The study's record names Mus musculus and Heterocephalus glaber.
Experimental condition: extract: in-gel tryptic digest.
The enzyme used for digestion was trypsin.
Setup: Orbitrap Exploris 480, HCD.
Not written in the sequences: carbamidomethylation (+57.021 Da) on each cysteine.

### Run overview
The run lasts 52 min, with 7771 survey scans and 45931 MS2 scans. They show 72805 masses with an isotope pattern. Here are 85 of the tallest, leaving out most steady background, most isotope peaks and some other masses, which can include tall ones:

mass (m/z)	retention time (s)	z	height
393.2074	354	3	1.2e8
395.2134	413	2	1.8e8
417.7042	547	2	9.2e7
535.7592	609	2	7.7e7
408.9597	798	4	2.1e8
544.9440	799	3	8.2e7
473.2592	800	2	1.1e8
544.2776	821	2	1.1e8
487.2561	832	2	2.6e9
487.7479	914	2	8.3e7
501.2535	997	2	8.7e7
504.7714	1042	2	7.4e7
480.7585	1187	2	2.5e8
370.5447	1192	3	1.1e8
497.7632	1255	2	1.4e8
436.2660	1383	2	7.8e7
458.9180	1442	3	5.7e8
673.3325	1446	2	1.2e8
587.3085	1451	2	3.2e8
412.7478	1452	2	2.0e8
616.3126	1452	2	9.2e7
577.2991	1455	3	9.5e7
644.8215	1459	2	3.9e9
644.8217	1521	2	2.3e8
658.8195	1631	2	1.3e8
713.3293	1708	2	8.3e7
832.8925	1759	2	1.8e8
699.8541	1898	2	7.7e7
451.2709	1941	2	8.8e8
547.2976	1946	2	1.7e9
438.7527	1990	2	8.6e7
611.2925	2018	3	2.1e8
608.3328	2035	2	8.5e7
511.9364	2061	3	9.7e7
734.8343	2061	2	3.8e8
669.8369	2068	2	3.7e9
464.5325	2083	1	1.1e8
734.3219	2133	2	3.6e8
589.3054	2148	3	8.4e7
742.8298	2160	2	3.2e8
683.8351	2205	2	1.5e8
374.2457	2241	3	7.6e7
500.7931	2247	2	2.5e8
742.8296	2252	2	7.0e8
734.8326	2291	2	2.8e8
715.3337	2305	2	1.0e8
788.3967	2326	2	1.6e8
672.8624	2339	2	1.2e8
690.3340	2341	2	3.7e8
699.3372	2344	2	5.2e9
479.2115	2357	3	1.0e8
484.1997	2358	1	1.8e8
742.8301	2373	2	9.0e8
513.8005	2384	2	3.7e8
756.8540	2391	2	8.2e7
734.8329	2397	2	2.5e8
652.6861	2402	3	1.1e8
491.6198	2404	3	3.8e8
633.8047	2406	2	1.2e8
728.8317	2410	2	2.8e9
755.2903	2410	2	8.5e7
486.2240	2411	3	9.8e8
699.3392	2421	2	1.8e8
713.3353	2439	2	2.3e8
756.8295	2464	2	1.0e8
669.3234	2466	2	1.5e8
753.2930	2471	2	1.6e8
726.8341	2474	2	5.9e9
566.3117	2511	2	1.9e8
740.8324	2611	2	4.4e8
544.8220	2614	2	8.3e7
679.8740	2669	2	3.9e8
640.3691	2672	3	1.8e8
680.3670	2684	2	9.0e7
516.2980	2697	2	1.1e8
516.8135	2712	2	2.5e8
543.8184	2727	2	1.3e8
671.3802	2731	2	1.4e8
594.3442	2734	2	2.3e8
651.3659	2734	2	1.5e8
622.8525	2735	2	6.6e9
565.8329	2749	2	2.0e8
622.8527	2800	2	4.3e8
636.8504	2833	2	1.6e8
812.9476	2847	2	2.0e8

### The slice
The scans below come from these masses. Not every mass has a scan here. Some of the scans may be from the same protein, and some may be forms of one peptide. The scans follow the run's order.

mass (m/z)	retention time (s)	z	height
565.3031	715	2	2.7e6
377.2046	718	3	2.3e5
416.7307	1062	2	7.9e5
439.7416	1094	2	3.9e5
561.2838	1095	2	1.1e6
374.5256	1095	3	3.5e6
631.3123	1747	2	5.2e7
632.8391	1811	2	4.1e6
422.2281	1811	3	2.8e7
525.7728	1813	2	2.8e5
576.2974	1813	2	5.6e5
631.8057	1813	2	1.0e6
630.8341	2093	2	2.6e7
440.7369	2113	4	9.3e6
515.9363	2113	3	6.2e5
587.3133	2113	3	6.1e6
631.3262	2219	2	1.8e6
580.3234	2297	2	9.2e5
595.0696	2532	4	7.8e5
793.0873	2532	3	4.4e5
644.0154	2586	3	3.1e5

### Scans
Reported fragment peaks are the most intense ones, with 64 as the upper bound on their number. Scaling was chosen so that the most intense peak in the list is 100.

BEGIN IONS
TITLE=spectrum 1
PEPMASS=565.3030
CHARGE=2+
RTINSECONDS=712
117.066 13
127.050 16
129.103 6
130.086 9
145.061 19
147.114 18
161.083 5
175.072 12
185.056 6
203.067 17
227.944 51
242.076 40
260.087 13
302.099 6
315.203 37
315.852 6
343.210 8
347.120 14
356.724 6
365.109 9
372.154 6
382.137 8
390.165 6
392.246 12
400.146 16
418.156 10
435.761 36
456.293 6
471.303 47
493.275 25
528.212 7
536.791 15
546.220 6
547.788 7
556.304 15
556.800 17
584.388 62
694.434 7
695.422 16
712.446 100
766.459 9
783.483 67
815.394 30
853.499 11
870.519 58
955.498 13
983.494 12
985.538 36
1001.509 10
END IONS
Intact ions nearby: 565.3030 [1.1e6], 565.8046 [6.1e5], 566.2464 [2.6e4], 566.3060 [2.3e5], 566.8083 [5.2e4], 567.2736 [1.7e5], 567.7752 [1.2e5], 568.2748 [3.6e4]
Assignment: GSDSAQLRPAK 0.99
Protein: Electron transfer flavoprotein-ubiquinone oxidoreductase (Etfdh, A0AAX6QA98, Heterocephalus glaber)
Marked peaks:
  117.066 a(2)
  127.050 b(2)-H2O
  129.103 y(1)-H2O
  130.086 y(1)-NH3
  145.061 b(2)
  147.114 y(1)
  175.072 internal SD-CO
  185.056 internal SD-H2O
  203.067 internal SD
  242.076 b(3)-H2O
  260.087 b(3)
  315.203 y(3)
  347.120 b(4)
  356.724 y(6)²⁺
  390.165 a(5)
  392.246 y(7)²⁺
  400.146 b(5)-H2O
  418.156 b(5)
  435.761 y(8)²⁺
  471.303 y(4)
  493.275 y(9)²⁺
  528.212 b(6)-H2O
  536.791 y(10)²⁺
  546.220 b(6)
  556.304 p-H2O²⁺
  584.388 y(5)
  695.422 y(6)-NH3
  712.446 y(6)
  766.459 y(7)-NH3
  783.483 y(7)
  815.394 b(8)
  853.499 y(8)-NH3
  870.519 y(8)
  955.498 a(10)
  983.494 b(10)
  985.538 y(9)

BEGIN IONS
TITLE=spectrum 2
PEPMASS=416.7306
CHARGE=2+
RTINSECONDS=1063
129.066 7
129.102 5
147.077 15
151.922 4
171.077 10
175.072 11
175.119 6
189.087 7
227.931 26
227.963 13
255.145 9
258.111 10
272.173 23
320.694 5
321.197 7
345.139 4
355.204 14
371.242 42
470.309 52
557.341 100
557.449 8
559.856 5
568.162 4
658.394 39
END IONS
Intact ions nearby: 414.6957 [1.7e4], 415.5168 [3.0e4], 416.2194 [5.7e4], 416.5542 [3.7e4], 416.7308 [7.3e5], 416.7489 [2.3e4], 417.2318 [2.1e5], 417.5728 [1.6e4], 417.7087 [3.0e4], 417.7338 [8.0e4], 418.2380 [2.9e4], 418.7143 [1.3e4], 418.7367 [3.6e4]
Assignment: SSTSVVPR 0.99
Protein: Electron transfer flavoprotein-ubiquinone oxidoreductase (Etfdh, A0AAX6QA98, Heterocephalus glaber)
Marked peaks:
  147.077 a(2)
  171.077 internal ST-H2O
  175.072 b(2)
  175.119 y(1)
  189.087 internal ST
  255.145 y(2)-NH3
  258.111 b(3)-H2O
  272.173 y(2)
  320.694 y(6)-H2O²⁺
  345.139 b(4)-H2O
  371.242 y(3)
  470.309 y(4)
  557.341 y(5)
  658.394 y(6)

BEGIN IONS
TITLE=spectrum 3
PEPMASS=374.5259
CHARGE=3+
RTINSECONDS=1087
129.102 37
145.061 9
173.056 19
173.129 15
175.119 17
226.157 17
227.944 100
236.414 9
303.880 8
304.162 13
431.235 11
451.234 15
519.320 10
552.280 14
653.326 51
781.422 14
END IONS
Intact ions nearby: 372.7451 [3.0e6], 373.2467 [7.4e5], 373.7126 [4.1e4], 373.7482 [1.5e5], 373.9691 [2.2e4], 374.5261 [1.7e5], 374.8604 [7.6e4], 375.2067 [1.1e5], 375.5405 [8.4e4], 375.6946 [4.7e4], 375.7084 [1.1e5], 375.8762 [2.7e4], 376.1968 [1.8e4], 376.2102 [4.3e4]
Assignment: DGAPKTTFER 0.99
Protein: Electron transfer flavoprotein-ubiquinone oxidoreductase (Etfdh, A0AAX6QA98, Heterocephalus glaber)
Marked peaks:
  145.061 a(2)
  173.056 b(2)
  175.119 y(1)
  226.157 internal PK
  304.162 y(2)
  451.234 y(3)
  552.280 y(4)
  653.326 y(5)
  781.422 y(6)

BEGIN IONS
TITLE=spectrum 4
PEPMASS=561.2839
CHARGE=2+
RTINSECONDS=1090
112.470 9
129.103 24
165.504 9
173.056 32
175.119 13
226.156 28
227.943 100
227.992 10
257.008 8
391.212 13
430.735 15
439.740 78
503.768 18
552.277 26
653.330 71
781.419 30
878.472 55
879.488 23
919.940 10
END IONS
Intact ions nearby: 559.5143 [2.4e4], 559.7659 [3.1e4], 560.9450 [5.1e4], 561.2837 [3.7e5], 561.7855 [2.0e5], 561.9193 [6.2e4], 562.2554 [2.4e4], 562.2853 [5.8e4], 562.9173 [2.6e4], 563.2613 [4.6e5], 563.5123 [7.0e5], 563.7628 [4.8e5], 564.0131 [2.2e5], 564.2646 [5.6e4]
Same neutral mass as scan 3, at another charge and at about the same time. Shared peaks include scan 3's b(2), y(1), y(4), y(5) and y(6).
Assignment: DGAPKTTFER 0.99
Protein: Electron transfer flavoprotein-ubiquinone oxidoreductase (Etfdh, A0AAX6QA98, Heterocephalus glaber)
Marked peaks:
  173.056 b(2)
  175.119 y(1)
  226.156 internal PK
  391.212 y(6)²⁺
  430.735 y(7)-H2O²⁺
  439.740 y(7)²⁺
  503.768 y(9)²⁺
  552.277 y(4)
  653.330 y(5)
  781.419 y(6)
  878.472 y(7)

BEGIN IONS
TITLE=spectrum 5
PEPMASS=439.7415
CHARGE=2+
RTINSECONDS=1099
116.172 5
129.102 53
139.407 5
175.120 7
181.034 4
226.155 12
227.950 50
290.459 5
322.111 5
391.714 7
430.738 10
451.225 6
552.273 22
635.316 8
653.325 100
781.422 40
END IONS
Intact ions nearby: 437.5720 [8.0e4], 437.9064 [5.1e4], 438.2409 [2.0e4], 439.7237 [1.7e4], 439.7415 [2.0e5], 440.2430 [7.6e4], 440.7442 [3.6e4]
Relative to scan 4, the neutral mass is about 243.08 Da lighter. The two peak together, so the shorter may have broken off the longer in the ion source. The peaks in common include that scan's y(1), y(4), y(5) and y(6).
Assignment: PKTTFER 0.99
Protein: Electron transfer flavoprotein-ubiquinone oxidoreductase (Etfdh, A0AAX6QA98, Heterocephalus glaber)
Marked peaks:
  175.120 y(1)
  226.155 b(2)
  430.738 p-H2O²⁺
  451.225 y(3)
  552.273 y(4)
  635.316 y(5)-H2O
  653.325 y(5)
  781.422 y(6)

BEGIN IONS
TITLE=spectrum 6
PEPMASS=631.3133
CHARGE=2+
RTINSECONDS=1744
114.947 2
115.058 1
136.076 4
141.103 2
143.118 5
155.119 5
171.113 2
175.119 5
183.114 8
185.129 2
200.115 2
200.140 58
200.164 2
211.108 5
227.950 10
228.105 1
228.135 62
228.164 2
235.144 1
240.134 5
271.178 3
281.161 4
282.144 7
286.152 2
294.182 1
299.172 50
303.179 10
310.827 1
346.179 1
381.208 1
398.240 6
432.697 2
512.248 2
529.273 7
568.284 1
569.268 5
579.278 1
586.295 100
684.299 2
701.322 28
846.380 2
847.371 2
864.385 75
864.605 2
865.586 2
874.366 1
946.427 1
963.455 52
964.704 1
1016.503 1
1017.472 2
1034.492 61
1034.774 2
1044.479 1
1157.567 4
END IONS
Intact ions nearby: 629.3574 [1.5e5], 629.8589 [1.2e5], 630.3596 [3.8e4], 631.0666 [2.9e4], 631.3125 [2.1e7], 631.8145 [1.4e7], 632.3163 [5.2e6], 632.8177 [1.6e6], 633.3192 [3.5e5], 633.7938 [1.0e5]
Assignment: NLAVYDGPEQR 0.99
Protein: Electron transfer flavoprotein-ubiquinone oxidoreductase (Etfdh, A0AAX6QA98, Heterocephalus glaber)
Marked peaks:
  136.076 imm. Y
  143.118 internal AV-CO
  171.113 internal AV
  175.119 y(1)
  185.129 internal LA
  200.140 a(2)
  211.108 b(2)-NH3
  228.135 b(2)
  271.178 a(3)
  281.161 b(3)-H2O
  282.144 b(3)-NH3
  286.152 y(2)-NH3
  299.172 b(3)
  303.179 y(2)
  398.240 b(4)
  432.697 y(7)²⁺
  512.248 y(4)-NH3
  529.273 y(4)
  568.284 y(5)-H2O
  569.268 y(5)-NH3
  586.295 y(5)
  684.299 y(6)-NH3
  701.322 y(6)
  846.380 y(7)-H2O
  864.385 y(7)
  946.427 y(8)-NH3
  963.455 y(8)
  1017.472 y(9)-NH3
  1034.492 y(9)

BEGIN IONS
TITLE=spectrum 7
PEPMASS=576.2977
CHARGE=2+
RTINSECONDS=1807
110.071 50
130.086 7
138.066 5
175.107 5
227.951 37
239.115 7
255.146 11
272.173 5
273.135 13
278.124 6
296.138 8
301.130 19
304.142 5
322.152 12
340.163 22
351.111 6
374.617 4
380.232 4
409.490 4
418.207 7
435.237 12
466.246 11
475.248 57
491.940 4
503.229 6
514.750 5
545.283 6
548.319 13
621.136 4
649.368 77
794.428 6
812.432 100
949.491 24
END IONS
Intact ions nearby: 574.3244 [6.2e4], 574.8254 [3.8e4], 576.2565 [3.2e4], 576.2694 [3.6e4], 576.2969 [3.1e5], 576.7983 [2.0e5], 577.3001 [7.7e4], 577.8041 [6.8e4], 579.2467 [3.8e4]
Assignment: TTHYTIYPR 0.99
Protein: Electron transfer flavoprotein-ubiquinone oxidoreductase (Etfdh, A0AAX6QA98, Heterocephalus glaber)
Marked peaks:
  110.071 imm. H
  175.107 a(2)
  239.115 internal TH
  255.146 y(2)-NH3
  272.173 y(2)
  273.135 internal HY-CO
  301.130 internal HY
  322.152 b(3)-H2O
  340.163 b(3)
  418.207 y(3)-NH3
  435.237 y(3)
  466.246 y(7)-H2O²⁺
  475.248 y(7)²⁺
  503.229 b(4)
  548.319 y(4)
  649.368 y(5)
  794.428 y(6)-H2O
  812.432 y(6)
  949.491 y(7)

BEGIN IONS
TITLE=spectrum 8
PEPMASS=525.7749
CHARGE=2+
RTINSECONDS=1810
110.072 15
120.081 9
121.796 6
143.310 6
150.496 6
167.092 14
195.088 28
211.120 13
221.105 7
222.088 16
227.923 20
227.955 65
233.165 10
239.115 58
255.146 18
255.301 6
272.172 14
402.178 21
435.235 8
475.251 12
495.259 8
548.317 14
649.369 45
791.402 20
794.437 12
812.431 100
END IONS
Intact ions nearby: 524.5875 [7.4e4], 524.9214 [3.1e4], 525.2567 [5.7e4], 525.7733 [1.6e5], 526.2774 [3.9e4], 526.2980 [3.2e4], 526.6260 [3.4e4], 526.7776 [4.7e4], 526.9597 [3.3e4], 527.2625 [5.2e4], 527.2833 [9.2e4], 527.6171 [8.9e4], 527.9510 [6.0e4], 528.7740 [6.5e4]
Relative to scan 7, this peptide measures about 101.05 Da lighter. The two peak together, so the shorter may have broken off the longer in the ion source. The peaks in common include scan 7's y(2), y(3), y(4), y(5), y(6) and y(7)²⁺. Moved by the same mass: scan 7's b(3) to 239.115 (b(2) here), b(4) to 402.178 (b(3) here).
Assignment: THYTIYPR 0.99
Protein: Electron transfer flavoprotein-ubiquinone oxidoreductase (Etfdh, A0AAX6QA98, Heterocephalus glaber)
Marked peaks:
  110.072 imm. H
  211.120 a(2)
  221.105 b(2)-H2O
  239.115 b(2)
  255.146 y(2)-NH3
  272.172 y(2)
  402.178 b(3)
  435.235 y(3)
  475.251 y(7)²⁺
  548.317 y(4)
  649.369 y(5)
  812.431 y(6)

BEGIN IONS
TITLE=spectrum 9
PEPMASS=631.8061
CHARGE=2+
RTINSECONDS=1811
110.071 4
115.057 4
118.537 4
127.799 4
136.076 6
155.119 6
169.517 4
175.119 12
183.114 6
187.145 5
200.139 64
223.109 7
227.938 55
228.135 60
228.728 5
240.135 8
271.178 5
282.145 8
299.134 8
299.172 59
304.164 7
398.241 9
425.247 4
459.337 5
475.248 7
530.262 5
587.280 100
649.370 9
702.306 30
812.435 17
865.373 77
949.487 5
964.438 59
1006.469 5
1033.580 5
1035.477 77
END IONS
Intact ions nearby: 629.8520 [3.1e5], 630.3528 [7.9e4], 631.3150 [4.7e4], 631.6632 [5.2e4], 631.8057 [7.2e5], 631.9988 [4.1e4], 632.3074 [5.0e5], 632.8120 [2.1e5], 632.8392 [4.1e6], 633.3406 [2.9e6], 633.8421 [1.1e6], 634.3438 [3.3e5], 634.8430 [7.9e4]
Against scan 6, the neutral mass is about 0.99 Da heavier. The peaks in common include that scan's b(2), b(3), b(4) and y(1). Moved by the same mass: that scan's y(2) to 304.164, y(4) to 530.262, y(5) to 587.280, y(6) to 702.306, y(7) to 865.373.
Assignment: NLAVYDGPEQ(deam)R 0.98
Protein: Electron transfer flavoprotein-ubiquinone oxidoreductase (Etfdh, A0AAX6QA98, Heterocephalus glaber)
Marked peaks:
  136.076 imm. Y
  175.119 y(1)
  200.139 a(2)
  228.135 b(2)
  271.178 a(3)
  282.145 b(3)-NH3
  299.172 b(3)
  304.164 y(2)
  398.241 b(4)
  530.262 y(4)
  587.280 y(5)
  702.306 y(6)
  865.373 y(7)
  964.438 y(8)
  1035.477 y(9)

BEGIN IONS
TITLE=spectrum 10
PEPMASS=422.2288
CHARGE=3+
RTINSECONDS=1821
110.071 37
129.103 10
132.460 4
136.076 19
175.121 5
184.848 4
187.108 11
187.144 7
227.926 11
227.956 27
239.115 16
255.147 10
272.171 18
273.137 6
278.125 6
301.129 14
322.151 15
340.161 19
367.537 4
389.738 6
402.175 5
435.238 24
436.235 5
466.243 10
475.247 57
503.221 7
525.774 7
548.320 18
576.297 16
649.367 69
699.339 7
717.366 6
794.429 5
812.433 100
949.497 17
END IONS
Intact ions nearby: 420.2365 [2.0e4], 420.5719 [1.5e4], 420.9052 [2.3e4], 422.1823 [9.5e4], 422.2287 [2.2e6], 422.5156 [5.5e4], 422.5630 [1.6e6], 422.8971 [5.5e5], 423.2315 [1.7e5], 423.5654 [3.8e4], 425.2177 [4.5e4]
Against scan 7, the neutral mass is about 113.08 Da heavier. The two peak together, so the shorter may have broken off the longer in the ion source. Shared peaks include that scan's y(2), y(3), y(4), y(5), y(6), y(7) and y(7)²⁺.
Assignment: ITTHYTIYPR 0.99
Protein: Electron transfer flavoprotein-ubiquinone oxidoreductase (Etfdh, A0AAX6QA98, Heterocephalus glaber)
Marked peaks:
  110.071 imm. H
  136.076 imm. Y
  175.121 y(1)
  187.144 a(2)
  239.115 internal TH
  255.147 y(2)-NH3
  272.171 y(2)
  273.137 internal HY-CO
  301.129 internal HY
  322.151 internal TTH-H2O
  340.161 internal TTH
  435.238 y(3)
  466.243 y(7)-H2O²⁺
  475.247 y(7)²⁺
  525.774 y(8)²⁺
  548.320 y(4)
  576.297 y(9)²⁺
  649.367 y(5)
  699.339 b(6)-H2O
  717.366 b(6)
  794.429 y(6)-H2O
  812.433 y(6)
  949.497 y(7)

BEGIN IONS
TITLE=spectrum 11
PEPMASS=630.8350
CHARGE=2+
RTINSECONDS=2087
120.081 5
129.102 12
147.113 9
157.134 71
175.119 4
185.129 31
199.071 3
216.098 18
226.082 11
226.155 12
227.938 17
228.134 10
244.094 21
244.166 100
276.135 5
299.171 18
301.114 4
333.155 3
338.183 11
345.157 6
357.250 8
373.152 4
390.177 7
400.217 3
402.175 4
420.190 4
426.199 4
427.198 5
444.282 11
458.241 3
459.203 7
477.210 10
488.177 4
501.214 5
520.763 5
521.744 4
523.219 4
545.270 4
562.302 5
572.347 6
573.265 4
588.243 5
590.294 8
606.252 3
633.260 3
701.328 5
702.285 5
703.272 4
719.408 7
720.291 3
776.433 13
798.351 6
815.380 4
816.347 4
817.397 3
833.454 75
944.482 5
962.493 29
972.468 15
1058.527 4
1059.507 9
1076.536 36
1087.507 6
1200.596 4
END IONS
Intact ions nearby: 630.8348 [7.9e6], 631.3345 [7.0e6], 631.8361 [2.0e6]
Assignment: ALNEGGFQSIPK 0.99
Protein: Electron transfer flavoprotein-ubiquinone oxidoreductase (Etfdh, A0AAX6QA98, Heterocephalus glaber)
Marked peaks:
  120.081 imm. F
  129.102 y(1)-H2O
  147.113 y(1)
  157.134 a(2)
  185.129 b(2)
  216.098 internal QS
  226.082 internal NE-H2O
  226.155 y(2)-H2O
  228.134 internal LN
  244.094 internal NE
  244.166 y(2)
  276.135 internal FQ
  299.171 b(3)
  301.114 internal NEG
  333.155 internal GFQ
  357.250 y(3)
  390.177 internal GGFQ
  420.190 internal GFQS
  444.282 y(4)
  572.347 y(5)
  719.408 y(6)
  776.433 y(7)
  833.454 y(8)
  944.482 y(9)-H2O
  962.493 y(9)
  1058.527 y(10)-H2O
  1059.507 y(10)-NH3
  1076.536 y(10)

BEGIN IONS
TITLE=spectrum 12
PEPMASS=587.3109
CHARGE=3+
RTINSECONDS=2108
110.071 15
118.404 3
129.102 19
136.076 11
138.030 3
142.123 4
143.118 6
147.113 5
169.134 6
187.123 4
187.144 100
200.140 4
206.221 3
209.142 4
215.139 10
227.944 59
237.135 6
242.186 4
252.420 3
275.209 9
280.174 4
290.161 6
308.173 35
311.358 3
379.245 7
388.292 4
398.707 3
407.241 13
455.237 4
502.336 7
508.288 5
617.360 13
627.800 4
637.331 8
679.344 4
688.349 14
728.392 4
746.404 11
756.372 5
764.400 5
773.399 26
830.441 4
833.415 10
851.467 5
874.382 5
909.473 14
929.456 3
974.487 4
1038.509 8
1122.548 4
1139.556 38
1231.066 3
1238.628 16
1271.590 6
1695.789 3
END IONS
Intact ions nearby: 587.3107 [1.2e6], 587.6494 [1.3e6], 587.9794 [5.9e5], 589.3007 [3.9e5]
Assignment: TIGLHVTEYEDNLKK 0.99
Protein: Electron transfer flavoprotein-ubiquinone oxidoreductase (Etfdh, A0AAX6QA98, Heterocephalus glaber)
Marked peaks:
  110.071 imm. H
  129.102 y(1)-H2O
  136.076 imm. Y
  147.113 y(1)
  187.144 a(2)
  209.142 internal HV-CO
  215.139 b(2)
  237.135 internal HV
  242.186 internal LK
  275.209 y(2)
  308.173 internal GLH
  388.292 y(3)
  407.241 internal GLHV
  455.237 y(7)²⁺
  502.336 y(4)
  617.360 y(5)
  679.344 y(11)-H2O²⁺
  688.349 y(11)²⁺
  728.392 y(6)-H2O
  746.404 y(6)
  764.400 y(13)-H2O²⁺
  773.399 y(13)²⁺
  851.467 b(8)
  909.473 y(7)
  1038.509 y(8)
  1139.556 y(9)
  1238.628 y(10)

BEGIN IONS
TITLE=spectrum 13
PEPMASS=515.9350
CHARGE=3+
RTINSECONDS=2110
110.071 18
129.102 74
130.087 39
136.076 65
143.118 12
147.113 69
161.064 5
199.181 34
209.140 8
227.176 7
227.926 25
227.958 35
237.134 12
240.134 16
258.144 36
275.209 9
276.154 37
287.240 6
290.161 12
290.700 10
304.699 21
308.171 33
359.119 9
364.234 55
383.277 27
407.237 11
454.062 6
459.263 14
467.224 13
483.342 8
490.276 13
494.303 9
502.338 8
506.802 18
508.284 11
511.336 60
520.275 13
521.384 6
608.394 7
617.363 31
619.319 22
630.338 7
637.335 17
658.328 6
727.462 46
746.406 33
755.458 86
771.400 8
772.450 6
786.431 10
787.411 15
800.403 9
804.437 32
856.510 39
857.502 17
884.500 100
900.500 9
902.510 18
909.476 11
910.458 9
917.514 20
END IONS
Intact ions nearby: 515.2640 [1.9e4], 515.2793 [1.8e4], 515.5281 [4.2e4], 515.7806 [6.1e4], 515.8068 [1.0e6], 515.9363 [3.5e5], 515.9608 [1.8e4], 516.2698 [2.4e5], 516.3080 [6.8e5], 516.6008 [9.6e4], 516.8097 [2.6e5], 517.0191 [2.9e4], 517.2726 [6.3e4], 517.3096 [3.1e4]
Against scan 12, this peptide measures about 214.13 Da lighter. The two peak together, so the shorter may have broken off the longer in the ion source. Shared peaks include that scan's y(1), y(2), y(4), y(5), y(6) and y(7). Shifted by that mass: scan 12's b(8) to 637.335 (b(6) here).
Assignment: GLHVTEYEDNLKK 0.99
Protein: Electron transfer flavoprotein-ubiquinone oxidoreductase (Etfdh, A0AAX6QA98, Heterocephalus glaber)
Marked peaks:
  110.071 imm. H
  129.102 y(1)-H2O
  130.087 y(1)-NH3
  136.076 imm. Y
  143.118 a(2)
  147.113 y(1)
  275.209 y(2)
  290.161 b(3)-H2O
  308.171 b(3)
  359.119 internal EDN
  407.237 b(4)
  467.224 internal HVTE
  490.276 b(5)-H2O
  502.338 y(4)
  508.284 b(5)
  617.363 y(5)
  619.319 b(6)-H2O
  637.335 b(6)
  746.406 y(6)
  800.403 b(7)
  909.476 y(7)

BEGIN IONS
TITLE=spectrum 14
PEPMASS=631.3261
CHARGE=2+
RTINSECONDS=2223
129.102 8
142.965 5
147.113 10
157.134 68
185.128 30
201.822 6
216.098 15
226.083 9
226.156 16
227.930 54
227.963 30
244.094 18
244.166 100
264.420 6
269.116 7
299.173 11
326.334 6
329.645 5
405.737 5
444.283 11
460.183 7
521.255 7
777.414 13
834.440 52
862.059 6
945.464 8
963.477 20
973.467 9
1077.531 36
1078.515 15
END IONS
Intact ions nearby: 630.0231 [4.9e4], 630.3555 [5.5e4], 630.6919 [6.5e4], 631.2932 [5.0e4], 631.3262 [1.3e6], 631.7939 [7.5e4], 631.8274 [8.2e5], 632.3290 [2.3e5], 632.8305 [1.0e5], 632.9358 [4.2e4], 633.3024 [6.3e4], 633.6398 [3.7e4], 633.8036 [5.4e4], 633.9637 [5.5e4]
Relative to scan 11, this peptide measures about 0.98 Da heavier. Shared peaks include that scan's b(2), b(3), y(1), y(2) and y(4). Shifted by that mass: scan 11's y(7) to 777.414, y(8) to 834.440, y(9) to 963.477, y(10) to 1077.531.
Assignment: ALNEGGFQ(deam)SIPK 0.95
Protein: Electron transfer flavoprotein-ubiquinone oxidoreductase (Etfdh, A0AAX6QA98, Heterocephalus glaber)
Marked peaks:
  129.102 y(1)-H2O
  147.113 y(1)
  157.134 a(2)
  185.128 b(2)
  216.098 internal NE-CO
  226.083 internal NE-H2O
  226.156 y(2)-H2O
  244.094 internal NE
  244.166 y(2)
  299.173 b(3)
  444.283 y(4)
  777.414 y(7)
  834.440 y(8)
  945.464 y(9)-H2O
  963.477 y(9)
  1077.531 y(10)

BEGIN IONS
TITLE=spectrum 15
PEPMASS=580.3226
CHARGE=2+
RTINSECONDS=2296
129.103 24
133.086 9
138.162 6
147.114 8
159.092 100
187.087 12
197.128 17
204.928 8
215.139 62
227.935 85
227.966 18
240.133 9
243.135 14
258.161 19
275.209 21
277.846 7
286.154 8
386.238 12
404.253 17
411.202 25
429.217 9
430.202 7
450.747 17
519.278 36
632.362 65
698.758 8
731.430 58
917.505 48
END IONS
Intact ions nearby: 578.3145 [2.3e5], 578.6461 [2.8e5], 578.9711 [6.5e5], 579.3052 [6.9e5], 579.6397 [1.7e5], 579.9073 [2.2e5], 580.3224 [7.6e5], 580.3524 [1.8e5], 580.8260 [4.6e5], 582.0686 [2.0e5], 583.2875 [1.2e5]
Assignment: ELWVIDEKK 0.99
Protein: Electron transfer flavoprotein-ubiquinone oxidoreductase (Etfdh, A0AAX6QA98, Heterocephalus glaber)
Marked peaks:
  129.103 y(1)-H2O
  147.114 y(1)
  159.092 imm. W
  215.139 a(2)
  243.135 b(2)
  258.161 internal WV-CO
  275.209 y(2)
  286.154 internal WV
  386.238 y(3)-H2O
  404.253 y(3)
  411.202 b(3)-H2O
  429.217 b(3)
  450.747 y(7)-NH3²⁺
  519.278 y(4)
  632.362 y(5)
  731.430 y(6)
  917.505 y(7)

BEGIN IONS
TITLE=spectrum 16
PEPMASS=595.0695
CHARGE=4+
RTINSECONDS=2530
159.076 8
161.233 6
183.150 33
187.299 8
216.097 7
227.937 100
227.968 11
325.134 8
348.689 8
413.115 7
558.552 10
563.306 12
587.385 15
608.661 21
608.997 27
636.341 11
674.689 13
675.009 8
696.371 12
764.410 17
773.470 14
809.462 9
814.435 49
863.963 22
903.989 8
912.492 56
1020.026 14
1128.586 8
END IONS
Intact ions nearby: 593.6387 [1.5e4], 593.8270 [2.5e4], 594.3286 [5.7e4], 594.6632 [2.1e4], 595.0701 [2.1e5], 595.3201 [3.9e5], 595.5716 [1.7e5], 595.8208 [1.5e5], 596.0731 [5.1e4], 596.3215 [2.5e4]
Assignment: GAPLNTPVTEDRFGILTEKYR 0.90
Protein: Electron transfer flavoprotein-ubiquinone oxidoreductase (Etfdh, A0AAX6QA98, Heterocephalus glaber)
Marked peaks:
  348.689 y(5)²⁺
  608.661 y(15)³⁺
  608.997 y(15)³⁺ iso1
  696.371 y(5)
  809.462 y(6)
  814.435 y(13)²⁺
  863.963 y(14)²⁺
  903.989 y(15)-NH3²⁺
  912.492 y(15)²⁺
  1020.026 y(17)²⁺

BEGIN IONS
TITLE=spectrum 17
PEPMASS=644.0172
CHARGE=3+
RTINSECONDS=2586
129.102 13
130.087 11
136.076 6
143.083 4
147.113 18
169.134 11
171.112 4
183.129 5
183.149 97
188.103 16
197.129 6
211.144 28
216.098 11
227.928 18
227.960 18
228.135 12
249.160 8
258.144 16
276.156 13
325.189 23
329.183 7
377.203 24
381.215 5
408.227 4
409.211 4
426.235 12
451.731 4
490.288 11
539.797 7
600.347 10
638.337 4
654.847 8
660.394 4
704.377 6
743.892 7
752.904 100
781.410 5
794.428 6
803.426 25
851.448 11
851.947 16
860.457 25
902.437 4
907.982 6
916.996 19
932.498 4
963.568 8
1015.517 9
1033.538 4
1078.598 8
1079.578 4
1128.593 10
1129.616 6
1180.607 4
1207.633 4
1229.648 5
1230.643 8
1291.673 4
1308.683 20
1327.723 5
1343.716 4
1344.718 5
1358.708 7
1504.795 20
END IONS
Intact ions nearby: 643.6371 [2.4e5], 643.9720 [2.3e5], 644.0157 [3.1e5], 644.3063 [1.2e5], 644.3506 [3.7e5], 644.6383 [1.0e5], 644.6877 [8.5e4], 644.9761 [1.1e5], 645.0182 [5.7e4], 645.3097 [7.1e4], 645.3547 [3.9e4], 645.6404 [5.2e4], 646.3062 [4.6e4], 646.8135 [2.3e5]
Assignment: PLNTPVTEDRFGILTEK 0.99
Protein: Electron transfer flavoprotein-ubiquinone oxidoreductase (Etfdh, A0AAX6QA98, Heterocephalus glaber)
Marked peaks:
  129.102 y(1)-H2O
  130.087 y(1)-NH3
  147.113 y(1)
  169.134 internal PV-CO
  171.112 internal GI
  183.149 a(2)
  188.103 internal NT-CO
  197.129 internal PV
  211.144 b(2)
  216.098 internal NT
  228.135 internal LN
  258.144 y(2)-H2O
  276.156 y(2)
  325.189 b(3)
  329.183 internal LNT
  377.203 y(3)
  408.227 b(4)-H2O
  409.211 b(4)-NH3
  426.235 b(4)
  490.288 y(4)
  539.797 y(9)²⁺
  638.337 p-NH3³⁺
  654.847 y(11)²⁺
  660.394 y(6)
  704.377 y(12)²⁺
  743.892 y(13)-H2O²⁺
  752.904 y(13)²⁺
  794.428 y(14)-H2O²⁺
  803.426 y(14)²⁺
  851.448 y(15)-H2O²⁺
  851.947 y(15)-NH3²⁺
  860.457 y(15)²⁺
  907.982 y(16)-H2O²⁺
  916.996 y(16)²⁺
  963.568 y(8)
  1078.598 y(9)
  1207.633 y(10)
  1291.673 y(11)-NH3
  1308.683 y(11)
  1504.795 y(13)

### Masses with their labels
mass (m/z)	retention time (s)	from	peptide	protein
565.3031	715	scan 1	GSDSAQLRPAK	Etfdh
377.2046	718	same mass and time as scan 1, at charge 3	GSDSAQLRPAK	Etfdh
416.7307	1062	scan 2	SSTSVVPR	Etfdh
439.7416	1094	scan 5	PKTTFER	Etfdh
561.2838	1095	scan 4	DGAPKTTFER	Etfdh
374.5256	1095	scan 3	DGAPKTTFER	Etfdh
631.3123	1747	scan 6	NLAVYDGPEQR	Etfdh
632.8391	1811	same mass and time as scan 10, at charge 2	ITTHYTIYPR	Etfdh
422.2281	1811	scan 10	ITTHYTIYPR	Etfdh
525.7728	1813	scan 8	THYTIYPR	Etfdh
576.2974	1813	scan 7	TTHYTIYPR	Etfdh
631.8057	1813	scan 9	NLAVYDGPEQ(deam)R	Etfdh
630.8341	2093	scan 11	ALNEGGFQSIPK	Etfdh
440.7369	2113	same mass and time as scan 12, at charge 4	TIGLHVTEYEDNLKK	Etfdh
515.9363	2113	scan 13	GLHVTEYEDNLKK	Etfdh
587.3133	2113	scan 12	TIGLHVTEYEDNLKK	Etfdh
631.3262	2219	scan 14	ALNEGGFQ(deam)SIPK	Etfdh
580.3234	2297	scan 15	ELWVIDEKK	Etfdh
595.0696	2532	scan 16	GAPLNTPVTEDRFGILTEKYR	Etfdh
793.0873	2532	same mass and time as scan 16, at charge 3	GAPLNTPVTEDRFGILTEKYR	Etfdh
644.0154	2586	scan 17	PLNTPVTEDRFGILTEK	Etfdh

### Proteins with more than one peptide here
- Scans 1, 2, 3, 4, 5, 6, 7, 8, 9, 10, 11, 12, 13, 14, 15, 16 and 17: 14 peptides of Electron transfer flavoprotein-ubiquinone oxidoreductase (Etfdh, A0AAX6QA98, Heterocephalus glaber). These scans cover residues 32-49, 133-153, 222-231, 275-283, 363-374, 425-439, 488-498 and 547-557 of its 615 residues.